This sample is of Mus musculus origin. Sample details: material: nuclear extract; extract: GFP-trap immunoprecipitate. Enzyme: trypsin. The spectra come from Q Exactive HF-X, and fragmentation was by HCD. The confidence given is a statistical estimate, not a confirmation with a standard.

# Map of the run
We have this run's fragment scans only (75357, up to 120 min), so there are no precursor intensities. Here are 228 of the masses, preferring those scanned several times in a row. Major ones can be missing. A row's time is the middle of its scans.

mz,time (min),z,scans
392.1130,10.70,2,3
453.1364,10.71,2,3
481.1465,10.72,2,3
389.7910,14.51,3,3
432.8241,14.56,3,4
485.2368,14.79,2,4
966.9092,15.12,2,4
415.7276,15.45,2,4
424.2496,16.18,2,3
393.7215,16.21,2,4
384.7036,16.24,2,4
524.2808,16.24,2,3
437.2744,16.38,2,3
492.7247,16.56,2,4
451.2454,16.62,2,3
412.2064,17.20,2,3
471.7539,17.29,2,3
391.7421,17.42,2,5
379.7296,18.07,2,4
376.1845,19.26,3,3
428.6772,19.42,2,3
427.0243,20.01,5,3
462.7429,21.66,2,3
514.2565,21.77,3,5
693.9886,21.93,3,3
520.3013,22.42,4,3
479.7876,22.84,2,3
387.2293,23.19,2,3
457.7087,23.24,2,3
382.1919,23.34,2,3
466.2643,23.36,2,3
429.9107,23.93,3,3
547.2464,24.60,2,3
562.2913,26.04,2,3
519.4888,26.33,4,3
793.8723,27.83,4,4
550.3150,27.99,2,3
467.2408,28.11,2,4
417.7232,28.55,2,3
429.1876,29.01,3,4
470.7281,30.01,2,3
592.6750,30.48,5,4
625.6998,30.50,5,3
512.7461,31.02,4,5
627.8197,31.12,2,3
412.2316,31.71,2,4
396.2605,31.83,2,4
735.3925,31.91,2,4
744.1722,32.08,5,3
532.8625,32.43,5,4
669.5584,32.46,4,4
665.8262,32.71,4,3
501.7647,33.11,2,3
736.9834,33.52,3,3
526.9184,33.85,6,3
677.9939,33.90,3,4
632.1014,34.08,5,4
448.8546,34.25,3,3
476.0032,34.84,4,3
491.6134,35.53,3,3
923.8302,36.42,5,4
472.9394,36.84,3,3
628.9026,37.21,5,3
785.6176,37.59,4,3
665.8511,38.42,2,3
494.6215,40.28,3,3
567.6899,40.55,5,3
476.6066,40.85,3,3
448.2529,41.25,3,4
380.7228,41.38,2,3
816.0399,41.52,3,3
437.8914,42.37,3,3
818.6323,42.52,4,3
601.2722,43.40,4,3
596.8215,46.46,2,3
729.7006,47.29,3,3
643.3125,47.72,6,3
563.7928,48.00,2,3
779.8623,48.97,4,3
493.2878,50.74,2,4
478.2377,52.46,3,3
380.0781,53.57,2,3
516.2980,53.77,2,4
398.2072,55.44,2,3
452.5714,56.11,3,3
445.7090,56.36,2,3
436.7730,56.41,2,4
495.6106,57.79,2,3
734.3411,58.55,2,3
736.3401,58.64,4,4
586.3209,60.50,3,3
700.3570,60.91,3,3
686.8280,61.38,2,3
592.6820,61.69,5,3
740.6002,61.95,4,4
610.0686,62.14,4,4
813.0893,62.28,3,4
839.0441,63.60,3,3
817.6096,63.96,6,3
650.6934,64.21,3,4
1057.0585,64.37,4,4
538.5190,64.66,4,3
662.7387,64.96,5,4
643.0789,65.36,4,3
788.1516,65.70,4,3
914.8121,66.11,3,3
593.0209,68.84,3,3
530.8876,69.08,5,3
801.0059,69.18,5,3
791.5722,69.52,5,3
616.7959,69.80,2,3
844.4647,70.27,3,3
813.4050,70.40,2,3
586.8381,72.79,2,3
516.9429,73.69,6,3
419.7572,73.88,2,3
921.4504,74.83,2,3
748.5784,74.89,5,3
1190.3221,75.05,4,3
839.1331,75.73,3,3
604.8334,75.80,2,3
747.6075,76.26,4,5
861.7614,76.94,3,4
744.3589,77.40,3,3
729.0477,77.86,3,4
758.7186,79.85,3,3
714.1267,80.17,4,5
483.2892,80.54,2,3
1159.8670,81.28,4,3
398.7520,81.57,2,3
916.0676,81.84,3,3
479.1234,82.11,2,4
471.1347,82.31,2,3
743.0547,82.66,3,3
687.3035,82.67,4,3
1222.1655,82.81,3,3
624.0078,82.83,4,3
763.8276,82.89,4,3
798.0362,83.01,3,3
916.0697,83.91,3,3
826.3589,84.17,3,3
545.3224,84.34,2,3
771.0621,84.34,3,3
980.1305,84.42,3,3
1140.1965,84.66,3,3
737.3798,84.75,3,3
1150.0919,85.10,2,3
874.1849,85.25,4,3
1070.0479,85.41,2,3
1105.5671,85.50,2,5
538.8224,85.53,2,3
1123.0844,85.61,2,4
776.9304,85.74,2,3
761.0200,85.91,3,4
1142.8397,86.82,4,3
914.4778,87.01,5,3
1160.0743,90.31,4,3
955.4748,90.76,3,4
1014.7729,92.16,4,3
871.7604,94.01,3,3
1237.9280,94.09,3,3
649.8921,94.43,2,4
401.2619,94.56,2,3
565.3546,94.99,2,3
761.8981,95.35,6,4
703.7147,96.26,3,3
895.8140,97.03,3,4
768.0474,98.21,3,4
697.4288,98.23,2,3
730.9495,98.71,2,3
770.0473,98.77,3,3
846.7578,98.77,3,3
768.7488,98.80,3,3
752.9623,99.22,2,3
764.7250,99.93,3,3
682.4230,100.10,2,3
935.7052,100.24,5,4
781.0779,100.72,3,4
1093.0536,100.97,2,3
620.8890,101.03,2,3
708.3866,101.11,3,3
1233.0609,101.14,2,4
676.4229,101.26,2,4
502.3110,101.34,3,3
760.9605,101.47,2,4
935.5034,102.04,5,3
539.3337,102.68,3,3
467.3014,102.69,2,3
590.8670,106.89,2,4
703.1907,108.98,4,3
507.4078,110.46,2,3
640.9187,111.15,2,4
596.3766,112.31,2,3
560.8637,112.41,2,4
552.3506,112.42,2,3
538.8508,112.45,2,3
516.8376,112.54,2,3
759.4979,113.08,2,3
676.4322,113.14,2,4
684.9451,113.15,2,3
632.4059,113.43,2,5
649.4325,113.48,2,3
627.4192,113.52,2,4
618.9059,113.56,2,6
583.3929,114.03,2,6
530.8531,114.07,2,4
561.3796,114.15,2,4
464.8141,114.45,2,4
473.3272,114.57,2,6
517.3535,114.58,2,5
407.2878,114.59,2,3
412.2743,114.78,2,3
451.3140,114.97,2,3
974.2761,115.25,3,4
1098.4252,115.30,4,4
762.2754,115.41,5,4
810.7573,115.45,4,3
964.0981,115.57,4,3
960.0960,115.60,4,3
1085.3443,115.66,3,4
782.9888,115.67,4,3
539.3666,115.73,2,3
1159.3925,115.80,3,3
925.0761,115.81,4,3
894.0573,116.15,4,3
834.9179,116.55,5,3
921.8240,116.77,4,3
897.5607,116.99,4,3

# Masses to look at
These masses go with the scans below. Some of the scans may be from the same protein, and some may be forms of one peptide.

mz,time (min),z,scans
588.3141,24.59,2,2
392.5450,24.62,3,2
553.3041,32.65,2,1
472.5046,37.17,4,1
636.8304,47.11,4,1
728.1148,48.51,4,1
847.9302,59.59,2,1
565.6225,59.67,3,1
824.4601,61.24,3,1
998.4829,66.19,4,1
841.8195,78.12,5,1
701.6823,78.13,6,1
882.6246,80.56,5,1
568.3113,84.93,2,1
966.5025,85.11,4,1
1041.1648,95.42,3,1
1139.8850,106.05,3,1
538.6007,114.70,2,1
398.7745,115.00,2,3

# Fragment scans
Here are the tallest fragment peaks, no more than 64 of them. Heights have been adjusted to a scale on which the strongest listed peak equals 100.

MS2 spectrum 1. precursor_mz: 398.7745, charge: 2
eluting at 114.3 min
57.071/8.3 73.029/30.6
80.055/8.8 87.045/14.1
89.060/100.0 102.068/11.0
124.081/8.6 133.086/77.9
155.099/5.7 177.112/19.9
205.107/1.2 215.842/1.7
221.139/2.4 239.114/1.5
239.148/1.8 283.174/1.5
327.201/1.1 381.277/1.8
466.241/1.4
Proposed peptides: unknown

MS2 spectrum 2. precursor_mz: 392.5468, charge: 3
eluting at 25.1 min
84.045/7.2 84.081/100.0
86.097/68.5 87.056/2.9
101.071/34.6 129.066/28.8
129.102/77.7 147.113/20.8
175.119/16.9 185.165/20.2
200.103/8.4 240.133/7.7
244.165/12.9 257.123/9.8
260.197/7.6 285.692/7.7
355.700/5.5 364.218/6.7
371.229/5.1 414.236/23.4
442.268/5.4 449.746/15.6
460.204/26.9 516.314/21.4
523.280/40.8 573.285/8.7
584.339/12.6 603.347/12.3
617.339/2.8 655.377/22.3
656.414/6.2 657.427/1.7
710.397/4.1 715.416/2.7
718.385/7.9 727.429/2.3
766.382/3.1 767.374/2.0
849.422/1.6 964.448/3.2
Proposed peptides:
1) KESDLSGAQIK [99%]
Protein: Lamin-B1 (Lmnb1, P14733)
Peak identities: 147.113 is y1, 260.197 is y2, 516.314 is y5, 603.347 is y6, 460.204 is b4, 573.285 is b5, 129.102 is y1-H2O, 371.229 is y3-NH3, 442.268 is y4-NH3, 240.133 is b2-H2O, 257.123 is int(GAQ), 84.045 is immonium E-H2O, 84.081 is immonium K-NH3, 86.097 is immonium L/I, 101.071 is immonium Q

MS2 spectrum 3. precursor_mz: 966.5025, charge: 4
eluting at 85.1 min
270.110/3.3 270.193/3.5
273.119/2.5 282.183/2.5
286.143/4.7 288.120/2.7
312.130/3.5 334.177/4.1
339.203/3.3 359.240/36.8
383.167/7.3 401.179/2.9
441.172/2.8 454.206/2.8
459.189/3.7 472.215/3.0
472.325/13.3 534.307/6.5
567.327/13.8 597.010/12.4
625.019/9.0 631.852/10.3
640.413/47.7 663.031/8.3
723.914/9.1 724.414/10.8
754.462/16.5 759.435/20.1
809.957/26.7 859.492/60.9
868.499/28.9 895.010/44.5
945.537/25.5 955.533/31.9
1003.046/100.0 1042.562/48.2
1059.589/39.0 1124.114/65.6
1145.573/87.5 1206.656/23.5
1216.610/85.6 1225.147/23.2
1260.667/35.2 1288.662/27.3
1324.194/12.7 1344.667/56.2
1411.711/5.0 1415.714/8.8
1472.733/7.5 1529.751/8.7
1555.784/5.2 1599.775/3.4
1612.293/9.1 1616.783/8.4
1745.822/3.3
Proposed peptides:
1) RLPPLPGRPYDLAATVATDLESGGAGAACSSNNPALLAR [99%]
Protein: Krueppel-like factor 4 (Klf4, Q60793)
Peak identities: 359.240 is y3, 472.325 is y4, 640.413 is y6, 754.462 is y7, 868.499 is y8, 955.533 is y9, 1042.562 is y10, 1145.573 is y11, 1216.610 is y12, 1344.667 is y14, 1415.714 is y15, 1472.733 is y16, 1529.751 is y17, 1616.783 is y18, 1745.822 is y19, 270.193 is b2, 631.852 is b11++, 723.914 is b13++, 759.435 is b14++, 809.957 is b15++, 859.492 is b16++, 895.010 is b17++, 597.010 is b17+++, 945.537 is b18++, 1003.046 is b19++, 1059.589 is b20++, 1124.114 is b21++, 1324.194 is b27++, 1612.293 is b33++, 270.110 is int(ATD-H2O), 273.119 is int(SGGA), 282.183 is int(PAL), 288.120 is int(ATD), 724.414 is b13++ 13C

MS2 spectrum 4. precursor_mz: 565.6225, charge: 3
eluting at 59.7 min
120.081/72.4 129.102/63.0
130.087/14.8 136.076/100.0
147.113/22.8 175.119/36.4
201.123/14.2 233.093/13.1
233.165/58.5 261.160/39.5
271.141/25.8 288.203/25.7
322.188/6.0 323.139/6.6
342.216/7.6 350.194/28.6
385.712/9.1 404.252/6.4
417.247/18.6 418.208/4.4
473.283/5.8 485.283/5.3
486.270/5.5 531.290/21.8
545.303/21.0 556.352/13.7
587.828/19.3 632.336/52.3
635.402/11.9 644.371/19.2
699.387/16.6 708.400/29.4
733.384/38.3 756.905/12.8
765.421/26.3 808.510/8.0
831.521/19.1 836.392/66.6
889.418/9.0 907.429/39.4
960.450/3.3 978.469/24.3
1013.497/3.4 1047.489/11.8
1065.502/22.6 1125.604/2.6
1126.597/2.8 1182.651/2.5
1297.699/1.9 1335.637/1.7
Proposed peptides:
1) IFVGNVSAACTSQELR [99%]
Protein: RNA-binding protein 14 (Rbm14, Q8C2Q3)
Peak identities: 175.119 is y1, 288.203 is y2, 545.303 is y4, 632.336 is y5, 733.384 is y6, 836.392 is y7, 907.429 is y8, 978.469 is y9, 1065.502 is y10, 1335.637 is y13, 261.160 is b2, 417.247 is b4, 531.290 is b5, 889.418 is y8-H2O, 960.450 is y9-H2O, 1047.489 is y10-H2O, 342.216 is b3-H2O, 699.387 is b7-H2O, 233.165 is a2, 271.141 is int(VGN), 418.208 is int(FVGN), 120.081 is immonium F

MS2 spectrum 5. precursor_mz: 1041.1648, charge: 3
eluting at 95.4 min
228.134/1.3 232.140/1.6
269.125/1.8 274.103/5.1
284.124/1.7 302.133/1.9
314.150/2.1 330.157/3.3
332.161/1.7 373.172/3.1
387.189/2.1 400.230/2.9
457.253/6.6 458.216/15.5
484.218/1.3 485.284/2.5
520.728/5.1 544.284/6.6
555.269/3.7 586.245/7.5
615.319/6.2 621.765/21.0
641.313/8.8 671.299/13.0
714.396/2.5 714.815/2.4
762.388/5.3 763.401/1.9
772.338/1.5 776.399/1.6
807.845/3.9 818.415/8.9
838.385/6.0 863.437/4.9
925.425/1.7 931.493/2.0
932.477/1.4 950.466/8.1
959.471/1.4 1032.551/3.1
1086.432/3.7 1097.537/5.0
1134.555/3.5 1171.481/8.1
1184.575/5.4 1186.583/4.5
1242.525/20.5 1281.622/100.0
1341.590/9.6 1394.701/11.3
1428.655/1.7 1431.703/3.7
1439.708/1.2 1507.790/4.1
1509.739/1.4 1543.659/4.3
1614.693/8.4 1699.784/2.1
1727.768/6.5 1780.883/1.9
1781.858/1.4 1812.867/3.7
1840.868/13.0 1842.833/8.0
Proposed peptides:
1) (ac)-MRQPPGESDMAVSDALLPSFSTFASGPAGR [99%]
Protein: Krueppel-like factor 4 (Klf4, Q60793)
Peak identities: 232.140 is y2, 400.230 is y4, 457.253 is y5, 544.284 is y6, 615.319 is y7, 762.388 is y8, 863.437 is y9, 950.466 is y10, 1097.537 is y11, 1184.575 is y12, 1281.622 is y13, 641.313 is y13++, 1394.701 is y14, 1507.790 is y15, 1780.883 is y18, 330.157 is b2, 458.216 is b3, 555.269 is b4, 838.385 is b7, 925.425 is b8, 520.728 is b9++, 1171.481 is b10, 586.245 is b10++, 1242.525 is b11, 621.765 is b11++, 1341.590 is b12, 671.299 is b12++, 714.815 is b13++, 1543.659 is b14, 1614.693 is b15, 807.845 is b15++, 1727.768 is b16, 1840.868 is b17, 1699.784 is a16, 1812.867 is a17, 274.103 is int(GES), 284.124 is int(PGE), 302.133 is int(VSD), 314.150 is int(PSF-H2O), 332.161 is int(PSF), 373.172 is int(AVSD), 387.189 is int(SDAL)

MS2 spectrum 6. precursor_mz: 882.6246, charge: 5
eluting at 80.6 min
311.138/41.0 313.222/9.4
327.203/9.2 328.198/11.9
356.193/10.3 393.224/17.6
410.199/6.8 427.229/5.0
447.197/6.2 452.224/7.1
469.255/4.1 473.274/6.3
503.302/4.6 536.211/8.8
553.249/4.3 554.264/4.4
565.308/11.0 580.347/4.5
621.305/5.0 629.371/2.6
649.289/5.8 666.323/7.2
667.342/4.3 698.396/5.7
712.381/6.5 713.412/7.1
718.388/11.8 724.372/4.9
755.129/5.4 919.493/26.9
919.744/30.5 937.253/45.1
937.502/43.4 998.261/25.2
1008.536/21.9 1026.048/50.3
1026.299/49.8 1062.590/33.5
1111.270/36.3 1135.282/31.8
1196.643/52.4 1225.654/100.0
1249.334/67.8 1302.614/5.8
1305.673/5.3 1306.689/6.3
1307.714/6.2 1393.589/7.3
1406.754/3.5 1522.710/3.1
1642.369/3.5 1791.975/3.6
Proposed peptides:
1) FAHIDGDHLTLLNVYHAFKQNHESVQWCYDNFINYR at M+1 [85%]
Protein: ATP-dependent RNA helicase DHX15 (Dhx15, O35286)
Peak identities: 452.224 is y3, 565.308 is y4, 712.381 is y5, 1393.589 is y10, 469.255 is b4, 447.197 is b8++, 554.264 is b10++, 667.342 is b12++, 724.372 is b13++

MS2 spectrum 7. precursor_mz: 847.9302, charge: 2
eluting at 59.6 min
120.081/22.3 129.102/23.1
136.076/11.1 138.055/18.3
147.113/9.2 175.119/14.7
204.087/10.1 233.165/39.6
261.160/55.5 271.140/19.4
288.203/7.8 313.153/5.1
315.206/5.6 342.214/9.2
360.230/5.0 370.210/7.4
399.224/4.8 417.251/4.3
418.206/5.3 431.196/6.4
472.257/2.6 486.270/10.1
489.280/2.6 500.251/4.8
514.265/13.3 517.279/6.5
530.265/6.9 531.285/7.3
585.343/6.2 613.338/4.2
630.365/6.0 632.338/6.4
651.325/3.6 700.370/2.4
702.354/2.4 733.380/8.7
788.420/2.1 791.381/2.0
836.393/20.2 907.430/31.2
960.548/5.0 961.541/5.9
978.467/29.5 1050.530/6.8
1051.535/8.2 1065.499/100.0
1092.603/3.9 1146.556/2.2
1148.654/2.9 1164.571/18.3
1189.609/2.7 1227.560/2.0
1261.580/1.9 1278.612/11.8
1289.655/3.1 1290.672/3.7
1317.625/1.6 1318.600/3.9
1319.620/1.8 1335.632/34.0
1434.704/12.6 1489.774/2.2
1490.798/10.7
Same neutral mass as scan 4, in a different charge state and at about the same time. The peaks in common include that scan's y2, y5, y6, y7, y8, y9, y10 and y13.
Proposed peptides:
1) IFVGNVSAACTSQELR [99%]
Protein: RNA-binding protein 14 (Rbm14, Q8C2Q3)
Peak identities: 175.119 is y1, 288.203 is y2, 632.338 is y5, 733.380 is y6, 836.393 is y7, 907.430 is y8, 978.467 is y9, 1065.499 is y10, 1164.571 is y11, 1335.632 is y13, 1434.704 is y14, 791.381 is y15++, 261.160 is b2, 360.230 is b3, 417.251 is b4, 531.285 is b5, 630.365 is b6, 788.420 is b8, 1278.612 is b13, 1146.556 is y11-H2O, 1317.625 is y13-H2O, 1318.600 is y13-NH3, 342.214 is b3-H2O, 514.265 is b5-NH3, 613.338 is b6-NH3, 700.370 is b7-NH3, 1261.580 is b13-NH3, 233.165 is a2, 271.140 is int(VGN), 370.210 is int(VGNV), 418.206 is int(FVGN), 120.081 is immonium F

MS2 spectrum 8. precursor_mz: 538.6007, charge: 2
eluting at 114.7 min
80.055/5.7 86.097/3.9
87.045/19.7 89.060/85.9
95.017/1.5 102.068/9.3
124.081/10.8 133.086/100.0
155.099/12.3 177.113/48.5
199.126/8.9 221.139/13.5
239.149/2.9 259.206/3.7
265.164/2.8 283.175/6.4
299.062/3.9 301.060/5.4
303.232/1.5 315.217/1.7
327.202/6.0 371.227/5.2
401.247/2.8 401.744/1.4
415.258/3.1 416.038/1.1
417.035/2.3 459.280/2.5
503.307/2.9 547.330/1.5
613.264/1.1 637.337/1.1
Proposed peptides: unassigned

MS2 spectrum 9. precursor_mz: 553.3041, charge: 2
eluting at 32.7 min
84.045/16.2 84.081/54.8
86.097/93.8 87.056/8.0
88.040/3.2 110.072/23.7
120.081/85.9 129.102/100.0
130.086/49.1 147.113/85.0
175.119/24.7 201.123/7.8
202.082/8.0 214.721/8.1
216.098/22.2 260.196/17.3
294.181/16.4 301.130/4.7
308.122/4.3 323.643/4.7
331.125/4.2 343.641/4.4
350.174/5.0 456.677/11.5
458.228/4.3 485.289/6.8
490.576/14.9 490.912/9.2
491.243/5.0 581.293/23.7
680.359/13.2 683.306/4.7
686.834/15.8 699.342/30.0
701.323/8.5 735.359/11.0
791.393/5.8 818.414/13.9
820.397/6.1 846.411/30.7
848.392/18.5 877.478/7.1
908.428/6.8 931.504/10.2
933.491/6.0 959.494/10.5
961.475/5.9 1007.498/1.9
Proposed peptides:
1) SQELRMTLK [45%]
Protein: Melanocyte-stimulating hormone receptor (Mc1r, Q01727), if the peptide is right
Peak identities: 147.113 is y1, 260.196 is y2, 216.098 is b2, 458.228 is b4, 846.411 is b7, 959.494 is b8, 129.102 is y1-H2O, 130.086 is y1-NH3, 818.414 is a7, 931.504 is a8, 84.045 is immonium E-H2O, 84.081 is immonium K-NH3, 86.097 is immonium L/I

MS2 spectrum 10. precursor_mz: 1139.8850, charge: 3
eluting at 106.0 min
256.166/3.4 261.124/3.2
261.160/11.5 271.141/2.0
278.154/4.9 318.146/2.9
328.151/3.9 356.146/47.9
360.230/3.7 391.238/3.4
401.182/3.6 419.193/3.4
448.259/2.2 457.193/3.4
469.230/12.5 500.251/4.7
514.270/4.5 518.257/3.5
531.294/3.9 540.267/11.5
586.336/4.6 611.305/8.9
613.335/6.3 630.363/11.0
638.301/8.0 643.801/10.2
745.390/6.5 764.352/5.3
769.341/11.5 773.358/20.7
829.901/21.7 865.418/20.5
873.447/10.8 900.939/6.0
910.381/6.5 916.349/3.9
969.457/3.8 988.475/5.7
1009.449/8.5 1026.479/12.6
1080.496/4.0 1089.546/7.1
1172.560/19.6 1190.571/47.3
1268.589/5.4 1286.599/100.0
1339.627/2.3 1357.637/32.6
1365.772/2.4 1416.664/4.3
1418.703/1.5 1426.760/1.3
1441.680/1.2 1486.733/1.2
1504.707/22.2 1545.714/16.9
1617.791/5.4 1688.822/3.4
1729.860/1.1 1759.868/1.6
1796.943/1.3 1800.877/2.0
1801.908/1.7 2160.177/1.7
Proposed peptides:
1) IFVGNVDGADTTPEELAALFAPYGTVMSCAVMK [99%]
Protein: RNA-binding protein 14 (Rbm14, Q8C2Q3)
Peak identities: 278.154 is y2, 448.259 is y4, 638.301 is y6, 769.341 is y7, 969.457 is y9, 1026.479 is y10, 1286.599 is y12, 643.801 is y12++, 1357.637 is y13, 1504.707 is y14, 1617.791 is y15, 1688.822 is y16, 1759.868 is y17, 261.160 is b2, 360.230 is b3, 531.294 is b5, 630.363 is b6, 745.390 is b7, 873.447 is b9, 988.475 is b10, 1190.571 is b12, 1416.664 is b14, 1545.714 is b15, 1800.877 is b18, 261.124 is y2-NH3, 1009.449 is y10-NH3, 1268.589 is y12-H2O, 1339.627 is y13-H2O, 514.270 is b5-NH3, 613.335 is b6-NH3, 1172.560 is b12-H2O, 256.166 is int(LAA), 271.141 is int(VGN), 318.146 is int(PYG), 328.151 is int(TPE), 356.146 is int(PEE), 419.193 is int(PYGT), 457.193 is int(TPEE), 469.230 is int(PEEL), 540.267 is int(PEELA), 611.305 is int(PEELAA)

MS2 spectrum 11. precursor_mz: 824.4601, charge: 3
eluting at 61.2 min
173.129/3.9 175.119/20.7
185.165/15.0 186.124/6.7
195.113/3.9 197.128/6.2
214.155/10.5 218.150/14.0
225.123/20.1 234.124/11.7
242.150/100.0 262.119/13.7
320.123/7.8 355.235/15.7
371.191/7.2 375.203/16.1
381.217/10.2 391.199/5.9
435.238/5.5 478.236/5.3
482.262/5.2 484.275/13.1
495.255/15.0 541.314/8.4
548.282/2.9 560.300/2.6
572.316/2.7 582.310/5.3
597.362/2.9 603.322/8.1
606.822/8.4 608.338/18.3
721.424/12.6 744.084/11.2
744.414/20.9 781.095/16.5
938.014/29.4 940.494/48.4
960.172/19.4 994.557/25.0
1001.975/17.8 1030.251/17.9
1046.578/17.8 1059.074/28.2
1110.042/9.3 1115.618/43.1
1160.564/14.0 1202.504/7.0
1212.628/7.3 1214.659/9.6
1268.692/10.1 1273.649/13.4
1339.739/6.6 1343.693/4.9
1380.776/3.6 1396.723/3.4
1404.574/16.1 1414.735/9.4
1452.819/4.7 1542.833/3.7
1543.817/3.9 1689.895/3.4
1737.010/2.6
Proposed peptides:
1) LQIELGKFKAEHDQLLLNYAK [99%]
Protein: Lamin-B1 (Lmnb1, P14733)
Peak identities: 218.150 is y2, 381.217 is y3, 495.255 is y4, 608.338 is y5, 721.424 is y6, 1214.659 is y10, 1343.693 is y11, 1414.735 is y12, 1542.833 is y13, 1689.895 is y14, 938.014 is y16++, 994.557 is y17++, 1059.074 is y18++, 1115.618 is y19++, 744.084 is y19+++, 242.150 is b2, 355.235 is b3, 484.275 is b4, 597.362 is b5, 478.236 is y4-NH3, 1396.723 is y12-H2O, 225.123 is b2-NH3, 214.155 is a2, 186.124 is int(GK), 371.191 is int(QIE), 391.199 is int(LNY), 744.414 is y19+++ 13C

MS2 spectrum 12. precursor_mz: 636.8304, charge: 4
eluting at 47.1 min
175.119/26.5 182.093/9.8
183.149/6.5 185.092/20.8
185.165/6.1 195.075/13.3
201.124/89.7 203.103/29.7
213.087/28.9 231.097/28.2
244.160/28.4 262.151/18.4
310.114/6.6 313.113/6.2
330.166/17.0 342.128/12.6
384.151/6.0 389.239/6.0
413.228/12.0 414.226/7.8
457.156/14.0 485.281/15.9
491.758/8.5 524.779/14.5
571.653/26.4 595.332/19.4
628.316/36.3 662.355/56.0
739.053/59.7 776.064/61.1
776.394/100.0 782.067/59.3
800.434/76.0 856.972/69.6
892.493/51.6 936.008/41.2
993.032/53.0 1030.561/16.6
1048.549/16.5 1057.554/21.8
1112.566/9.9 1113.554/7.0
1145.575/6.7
Proposed peptides:
1) SLETENSALQLQVTEREEVRGR [90%]
Protein: Lamin-B1 (Lmnb1, P14733)
Peak identities: 175.119 is y1, 244.160 is y4++, 800.434 is y13++, 856.972 is y14++, 571.653 is y14+++, 892.493 is y15++, 595.332 is y15+++, 936.008 is y16++, 993.032 is y17++, 662.355 is y17+++, 1057.554 is y18++, 739.053 is y19+++, 782.067 is y20+++, 201.124 is b2, 330.166 is b3, 1048.549 is y18-H2O++, 203.103 is int(ET-CO), 213.087 is int(ET-H2O), 231.097 is int(ET)

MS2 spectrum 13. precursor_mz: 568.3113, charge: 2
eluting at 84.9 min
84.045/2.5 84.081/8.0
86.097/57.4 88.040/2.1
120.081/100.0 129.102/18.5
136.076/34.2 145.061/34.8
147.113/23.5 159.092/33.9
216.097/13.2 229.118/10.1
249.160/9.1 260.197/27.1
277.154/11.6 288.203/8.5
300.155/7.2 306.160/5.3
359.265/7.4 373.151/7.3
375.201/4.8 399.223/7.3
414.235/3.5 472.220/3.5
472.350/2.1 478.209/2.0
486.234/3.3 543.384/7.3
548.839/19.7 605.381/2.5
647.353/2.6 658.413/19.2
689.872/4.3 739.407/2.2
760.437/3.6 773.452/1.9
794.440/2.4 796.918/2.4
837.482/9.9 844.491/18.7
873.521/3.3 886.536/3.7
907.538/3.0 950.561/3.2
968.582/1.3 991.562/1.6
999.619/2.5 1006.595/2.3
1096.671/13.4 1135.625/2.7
Proposed peptides:
1) SGFWDALVLK [99%]
Protein: Testis development-related protein (Tdrp, Q8C5P7)
Peak identities: 147.113 is y1, 260.197 is y2, 359.265 is y3, 472.350 is y4, 543.384 is y5, 658.413 is y6, 844.491 is y7, 991.562 is y8, 145.061 is b2, 478.209 is b4, 129.102 is y1-H2O, 414.235 is y7-NH3++, 300.155 is int(DAL), 373.151 is int(WDA), 399.223 is int(DALV), 486.234 is int(WDAL), 84.081 is immonium K-NH3, 86.097 is immonium L/I, 88.040 is immonium D, 120.081 is immonium F, 159.092 is immonium W
Another precursor seems to contribute: SGAYLIPLLERLDLK, charge 3, m/z 567.67; its peaks: 216.097 is b3, 773.452 is y6, 886.536 is y7, 999.619 is y8, 1096.671 is y9

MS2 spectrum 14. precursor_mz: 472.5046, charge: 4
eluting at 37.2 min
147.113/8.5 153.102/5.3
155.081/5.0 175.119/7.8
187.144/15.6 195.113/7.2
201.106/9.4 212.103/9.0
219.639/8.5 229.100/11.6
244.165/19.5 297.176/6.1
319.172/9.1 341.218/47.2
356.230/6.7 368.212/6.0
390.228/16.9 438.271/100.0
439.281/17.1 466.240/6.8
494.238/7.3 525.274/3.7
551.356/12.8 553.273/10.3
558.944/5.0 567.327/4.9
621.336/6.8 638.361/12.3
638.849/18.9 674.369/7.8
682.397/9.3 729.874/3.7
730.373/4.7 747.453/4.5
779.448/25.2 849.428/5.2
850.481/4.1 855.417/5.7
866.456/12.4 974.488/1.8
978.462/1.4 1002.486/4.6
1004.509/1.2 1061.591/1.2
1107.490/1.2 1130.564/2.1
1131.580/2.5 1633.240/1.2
Proposed peptides: not identified
Some peaks fit a peptide that may have been co-isolated: LKNPNAPMLPPPK, charge 3, m/z 472.94; its peaks: 147.113 is y1, 244.165 is y2, 341.218 is y3, 356.230 is b3, 438.271 is y4, 551.356 is y5, 567.327 is b5, 638.361 is b6, 682.397 is y6, 779.448 is y7, 850.481 is y8, 866.456 is b8

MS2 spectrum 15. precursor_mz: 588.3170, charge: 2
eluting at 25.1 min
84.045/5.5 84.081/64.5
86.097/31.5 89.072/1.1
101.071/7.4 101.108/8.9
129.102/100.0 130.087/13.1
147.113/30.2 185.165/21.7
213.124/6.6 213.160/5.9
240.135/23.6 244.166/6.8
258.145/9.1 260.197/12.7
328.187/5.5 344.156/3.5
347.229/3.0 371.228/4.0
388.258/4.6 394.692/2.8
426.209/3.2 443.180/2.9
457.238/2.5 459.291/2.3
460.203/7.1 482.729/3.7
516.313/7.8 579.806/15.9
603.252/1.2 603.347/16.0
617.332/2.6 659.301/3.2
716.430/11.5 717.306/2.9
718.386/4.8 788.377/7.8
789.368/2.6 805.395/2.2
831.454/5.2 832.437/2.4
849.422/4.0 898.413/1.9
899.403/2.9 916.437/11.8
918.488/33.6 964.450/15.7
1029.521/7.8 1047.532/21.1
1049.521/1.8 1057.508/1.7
The same neutral mass as scan 2, at another charge and at about the same time. Recurring here: scan 2's b4, y1, y2, y5 and y6.
Proposed peptides:
1) KESDLSGAQIK [99%]
Protein: Lamin-B1 (Lmnb1, P14733)
Peak identities: 147.113 is y1, 260.197 is y2, 388.258 is y3, 459.291 is y4, 516.313 is y5, 603.347 is y6, 716.430 is y7, 831.454 is y8, 918.488 is y9, 1047.532 is y10, 258.145 is b2, 460.203 is b4, 788.377 is b8, 394.692 is b8++, 916.437 is b9, 1029.521 is b10, 129.102 is y1-H2O, 130.087 is y1-NH3, 371.228 is y3-NH3, 240.135 is b2-H2O, 443.180 is b4-NH3, 899.403 is b9-NH3, 101.108 is a1, 579.806 is precursor-NH3++, 344.156 is int(SGAQ), 84.045 is immonium E-H2O, 84.081 is immonium K-NH3, 86.097 is immonium L/I, 101.071 is immonium Q

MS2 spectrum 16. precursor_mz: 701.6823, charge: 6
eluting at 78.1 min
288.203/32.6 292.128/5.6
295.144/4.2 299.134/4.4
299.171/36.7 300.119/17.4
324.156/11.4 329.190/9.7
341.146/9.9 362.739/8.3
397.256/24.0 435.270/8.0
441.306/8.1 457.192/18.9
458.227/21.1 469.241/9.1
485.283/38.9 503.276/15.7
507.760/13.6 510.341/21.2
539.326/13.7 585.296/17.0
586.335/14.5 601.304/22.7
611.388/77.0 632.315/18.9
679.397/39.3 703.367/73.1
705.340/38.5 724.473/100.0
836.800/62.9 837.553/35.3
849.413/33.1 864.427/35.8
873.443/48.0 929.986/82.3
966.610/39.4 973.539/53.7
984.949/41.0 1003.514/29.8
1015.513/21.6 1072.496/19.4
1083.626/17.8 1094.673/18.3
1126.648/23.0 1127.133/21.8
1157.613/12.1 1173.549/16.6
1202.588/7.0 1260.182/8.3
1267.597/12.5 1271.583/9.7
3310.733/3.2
Proposed peptides:
1) TSDNFHPVFQHLDSTQNPENKPTEEFAQEIITLIHK [90%]
Protein: BCLAF1 and THRAP3 family member 3 (Bclaf3, A2AG58)
Peak identities: 397.256 is y3, 510.341 is y4, 611.388 is y5, 724.473 is y6, 362.739 is y6++, 837.553 is y7, 966.610 is y8, 1094.673 is y9, 1173.549 is b10, 984.949 is b17++, 1267.597 is b22++, 539.326 is y9-NH3++, 341.146 is int(NPE), 441.306 is int(IITL), 457.192 is int(PTEE), 469.241 is int(PENK)

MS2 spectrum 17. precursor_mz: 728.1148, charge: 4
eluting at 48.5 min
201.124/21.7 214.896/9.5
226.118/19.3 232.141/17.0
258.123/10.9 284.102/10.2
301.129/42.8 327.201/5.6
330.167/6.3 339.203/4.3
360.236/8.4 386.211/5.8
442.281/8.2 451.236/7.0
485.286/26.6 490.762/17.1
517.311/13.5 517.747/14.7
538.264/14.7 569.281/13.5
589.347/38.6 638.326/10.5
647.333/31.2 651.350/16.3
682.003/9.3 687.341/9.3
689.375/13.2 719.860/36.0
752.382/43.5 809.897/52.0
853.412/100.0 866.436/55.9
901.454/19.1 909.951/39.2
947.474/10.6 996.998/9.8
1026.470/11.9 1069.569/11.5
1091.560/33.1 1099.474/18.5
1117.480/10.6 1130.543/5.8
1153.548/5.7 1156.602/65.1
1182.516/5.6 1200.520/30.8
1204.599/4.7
Proposed peptides:
1) SLEAHLSAGPQLSN(deam)GHRPNTHDFPLGR [85%]
Protein: Krueppel-like factor 4 (Klf4, Q60793)
Peak identities: 232.141 is y2, 442.281 is y4, 589.347 is y5, 752.382 is y13++, 809.897 is y14++, 853.412 is y15++, 569.281 is y15+++, 909.951 is y16++, 682.003 is y18+++, 201.124 is b2, 330.167 is b3, 538.264 is b5, 651.350 is b6, 866.436 is b9, 1091.560 is b11, 687.341 is y6-NH3, 901.454 is y16-NH3++, 226.118 is int(PQ), 339.203 is int(PQL)

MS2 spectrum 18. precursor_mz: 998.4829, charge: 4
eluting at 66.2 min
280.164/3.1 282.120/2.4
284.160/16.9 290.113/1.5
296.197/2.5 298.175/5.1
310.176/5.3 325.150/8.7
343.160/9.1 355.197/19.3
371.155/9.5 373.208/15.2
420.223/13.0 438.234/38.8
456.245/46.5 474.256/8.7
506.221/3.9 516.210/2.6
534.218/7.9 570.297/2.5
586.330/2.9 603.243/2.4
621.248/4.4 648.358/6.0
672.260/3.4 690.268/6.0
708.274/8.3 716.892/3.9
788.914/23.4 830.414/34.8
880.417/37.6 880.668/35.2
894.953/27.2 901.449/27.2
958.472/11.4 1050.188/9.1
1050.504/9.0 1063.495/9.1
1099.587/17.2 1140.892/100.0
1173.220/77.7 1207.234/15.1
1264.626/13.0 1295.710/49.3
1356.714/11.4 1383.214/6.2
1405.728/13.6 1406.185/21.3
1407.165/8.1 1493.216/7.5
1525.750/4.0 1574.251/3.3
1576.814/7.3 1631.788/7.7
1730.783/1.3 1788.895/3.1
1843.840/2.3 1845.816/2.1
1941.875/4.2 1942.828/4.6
Proposed peptides:
1) ASLTTPGSEY(ph)SSPSVISVSKGSPDGSHPVVVAPYSGGPPR [40%]
2) ASLTTPGSEYSS(ph)PSVISVSKGSPDGSHPVVVAPYSGGPPR [15%]
3) ASLTTPGSEYSSPSVISVSKGS(ph)PDGSHPVVVAPYSGGPPR [10%]
4) ASLTTPGSEYSSPS(ph)VISVSKGSPDGSHPVVVAPYSGGPPR [5%]
Same sequence; the site is what is uncertain.
Protein: Krueppel-like factor 4 (Klf4, Q60793), if the peptide is right
Peak identities (top candidate): 570.297 is y6, 830.414 is y8, 901.449 is y9, 1099.587 is y11, 1295.710 is y13, 648.358 is y13++, 716.892 is y14++, 1576.814 is y16, 788.914 is y16++, 1788.895 is y18, 894.953 is y18++, 1574.251 is y31++, 1173.220 is y35+++, 373.208 is b4, 474.256 is b5, 1843.840 is b18, 958.472 is y20-NH3++, 1356.714 is y28-H2O++, 355.197 is b4-H2O, 456.245 is b5-H2O, 282.120 is int(GSH), 284.160 is int(PSV), 296.197 is int(PVV), 343.160 is int(TPGS), 371.155 is int(PGSE)

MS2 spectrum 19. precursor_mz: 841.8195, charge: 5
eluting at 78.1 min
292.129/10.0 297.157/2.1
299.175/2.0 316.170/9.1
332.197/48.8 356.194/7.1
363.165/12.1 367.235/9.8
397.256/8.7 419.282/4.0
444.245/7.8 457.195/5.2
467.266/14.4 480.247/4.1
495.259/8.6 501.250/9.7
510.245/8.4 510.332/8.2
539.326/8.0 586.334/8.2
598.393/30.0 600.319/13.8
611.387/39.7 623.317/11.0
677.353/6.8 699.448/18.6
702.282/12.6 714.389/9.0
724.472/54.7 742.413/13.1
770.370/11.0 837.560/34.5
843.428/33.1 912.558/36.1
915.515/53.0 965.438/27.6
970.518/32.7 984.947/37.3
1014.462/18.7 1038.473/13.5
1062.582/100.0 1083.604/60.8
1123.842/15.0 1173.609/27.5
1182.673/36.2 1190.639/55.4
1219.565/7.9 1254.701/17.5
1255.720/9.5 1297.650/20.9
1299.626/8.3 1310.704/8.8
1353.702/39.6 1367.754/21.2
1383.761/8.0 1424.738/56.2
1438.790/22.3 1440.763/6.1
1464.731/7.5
Same neutral mass as scan 16, at another charge and at about the same time. The peaks in common include scan 16's b17++, y3, y5, y6 and y7.
Proposed peptides:
1) TSDNFHPVFQHLDSTQNPENKPTEEFAQEIITLIHK [60%]
Protein: BCLAF1 and THRAP3 family member 3 (Bclaf3, A2AG58), if the peptide is right
Peak identities: 397.256 is y3, 611.387 is y5, 724.472 is y6, 837.560 is y7, 419.282 is y7++, 702.282 is b6, 984.947 is b17++

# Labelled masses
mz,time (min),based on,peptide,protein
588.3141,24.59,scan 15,KESDLSGAQIK,Lmnb1
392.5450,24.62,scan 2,KESDLSGAQIK,Lmnb1
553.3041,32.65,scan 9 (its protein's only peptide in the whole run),SQELRMTLK (only a guess),"Mc1r, if the peptide is right (rests on one peptide)"
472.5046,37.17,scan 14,no label,-
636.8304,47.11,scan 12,SLETENSALQLQVTEREEVRGR,Lmnb1
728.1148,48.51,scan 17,SLEAHLSAGPQLSN(deam)GHRPNTHDFPLGR,Klf4
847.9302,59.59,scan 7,IFVGNVSAACTSQELR,Rbm14
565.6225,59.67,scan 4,IFVGNVSAACTSQELR,Rbm14
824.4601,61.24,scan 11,LQIELGKFKAEHDQLLLNYAK,Lmnb1
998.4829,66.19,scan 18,ASLTTPGSEY(ph)SSPSVISVSKGSPDGSHPVVVAPYSGGPPR (only a guess),"Klf4, if the peptide is right"
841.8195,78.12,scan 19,TSDNFHPVFQHLDSTQNPENKPTEEFAQEIITLIHK (uncertain),"Bclaf3, if the peptide is right"
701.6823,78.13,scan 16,TSDNFHPVFQHLDSTQNPENKPTEEFAQEIITLIHK,Bclaf3
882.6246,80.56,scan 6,FAHIDGDHLTLLNVYHAFKQNHESVQWCYDNFINYR at M+1,Dhx15
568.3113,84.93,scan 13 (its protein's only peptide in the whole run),SGFWDALVLK,Tdrp (rests on one peptide)
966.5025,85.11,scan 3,RLPPLPGRPYDLAATVATDLESGGAGAACSSNNPALLAR,Klf4
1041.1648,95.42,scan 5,(ac)-MRQPPGESDMAVSDALLPSFSTFASGPAGR,Klf4
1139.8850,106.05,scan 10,IFVGNVDGADTTPEELAALFAPYGTVMSCAVMK,Rbm14
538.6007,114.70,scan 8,no label,-
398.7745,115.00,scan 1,no label,-

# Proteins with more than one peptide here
- Scans 2, 11, 12 and 15: 3 peptides of Lamin-B1 (Lmnb1, P14733). These scans cover residues 53-74 and 104-135 of its 588 residues.
- Scans 3, 5 and 17: 3 peptides of Krueppel-like factor 4 (Klf4, Q60793). These scans cover residues 1-30, 53-91 and 287-313 of its 483 residues. Scan 18 may belong here too.
- Scans 4, 7 and 10: 2 peptides of RNA-binding protein 14 (Rbm14, Q8C2Q3). These scans cover residues 3-35 and 81-96 of its 669 residues.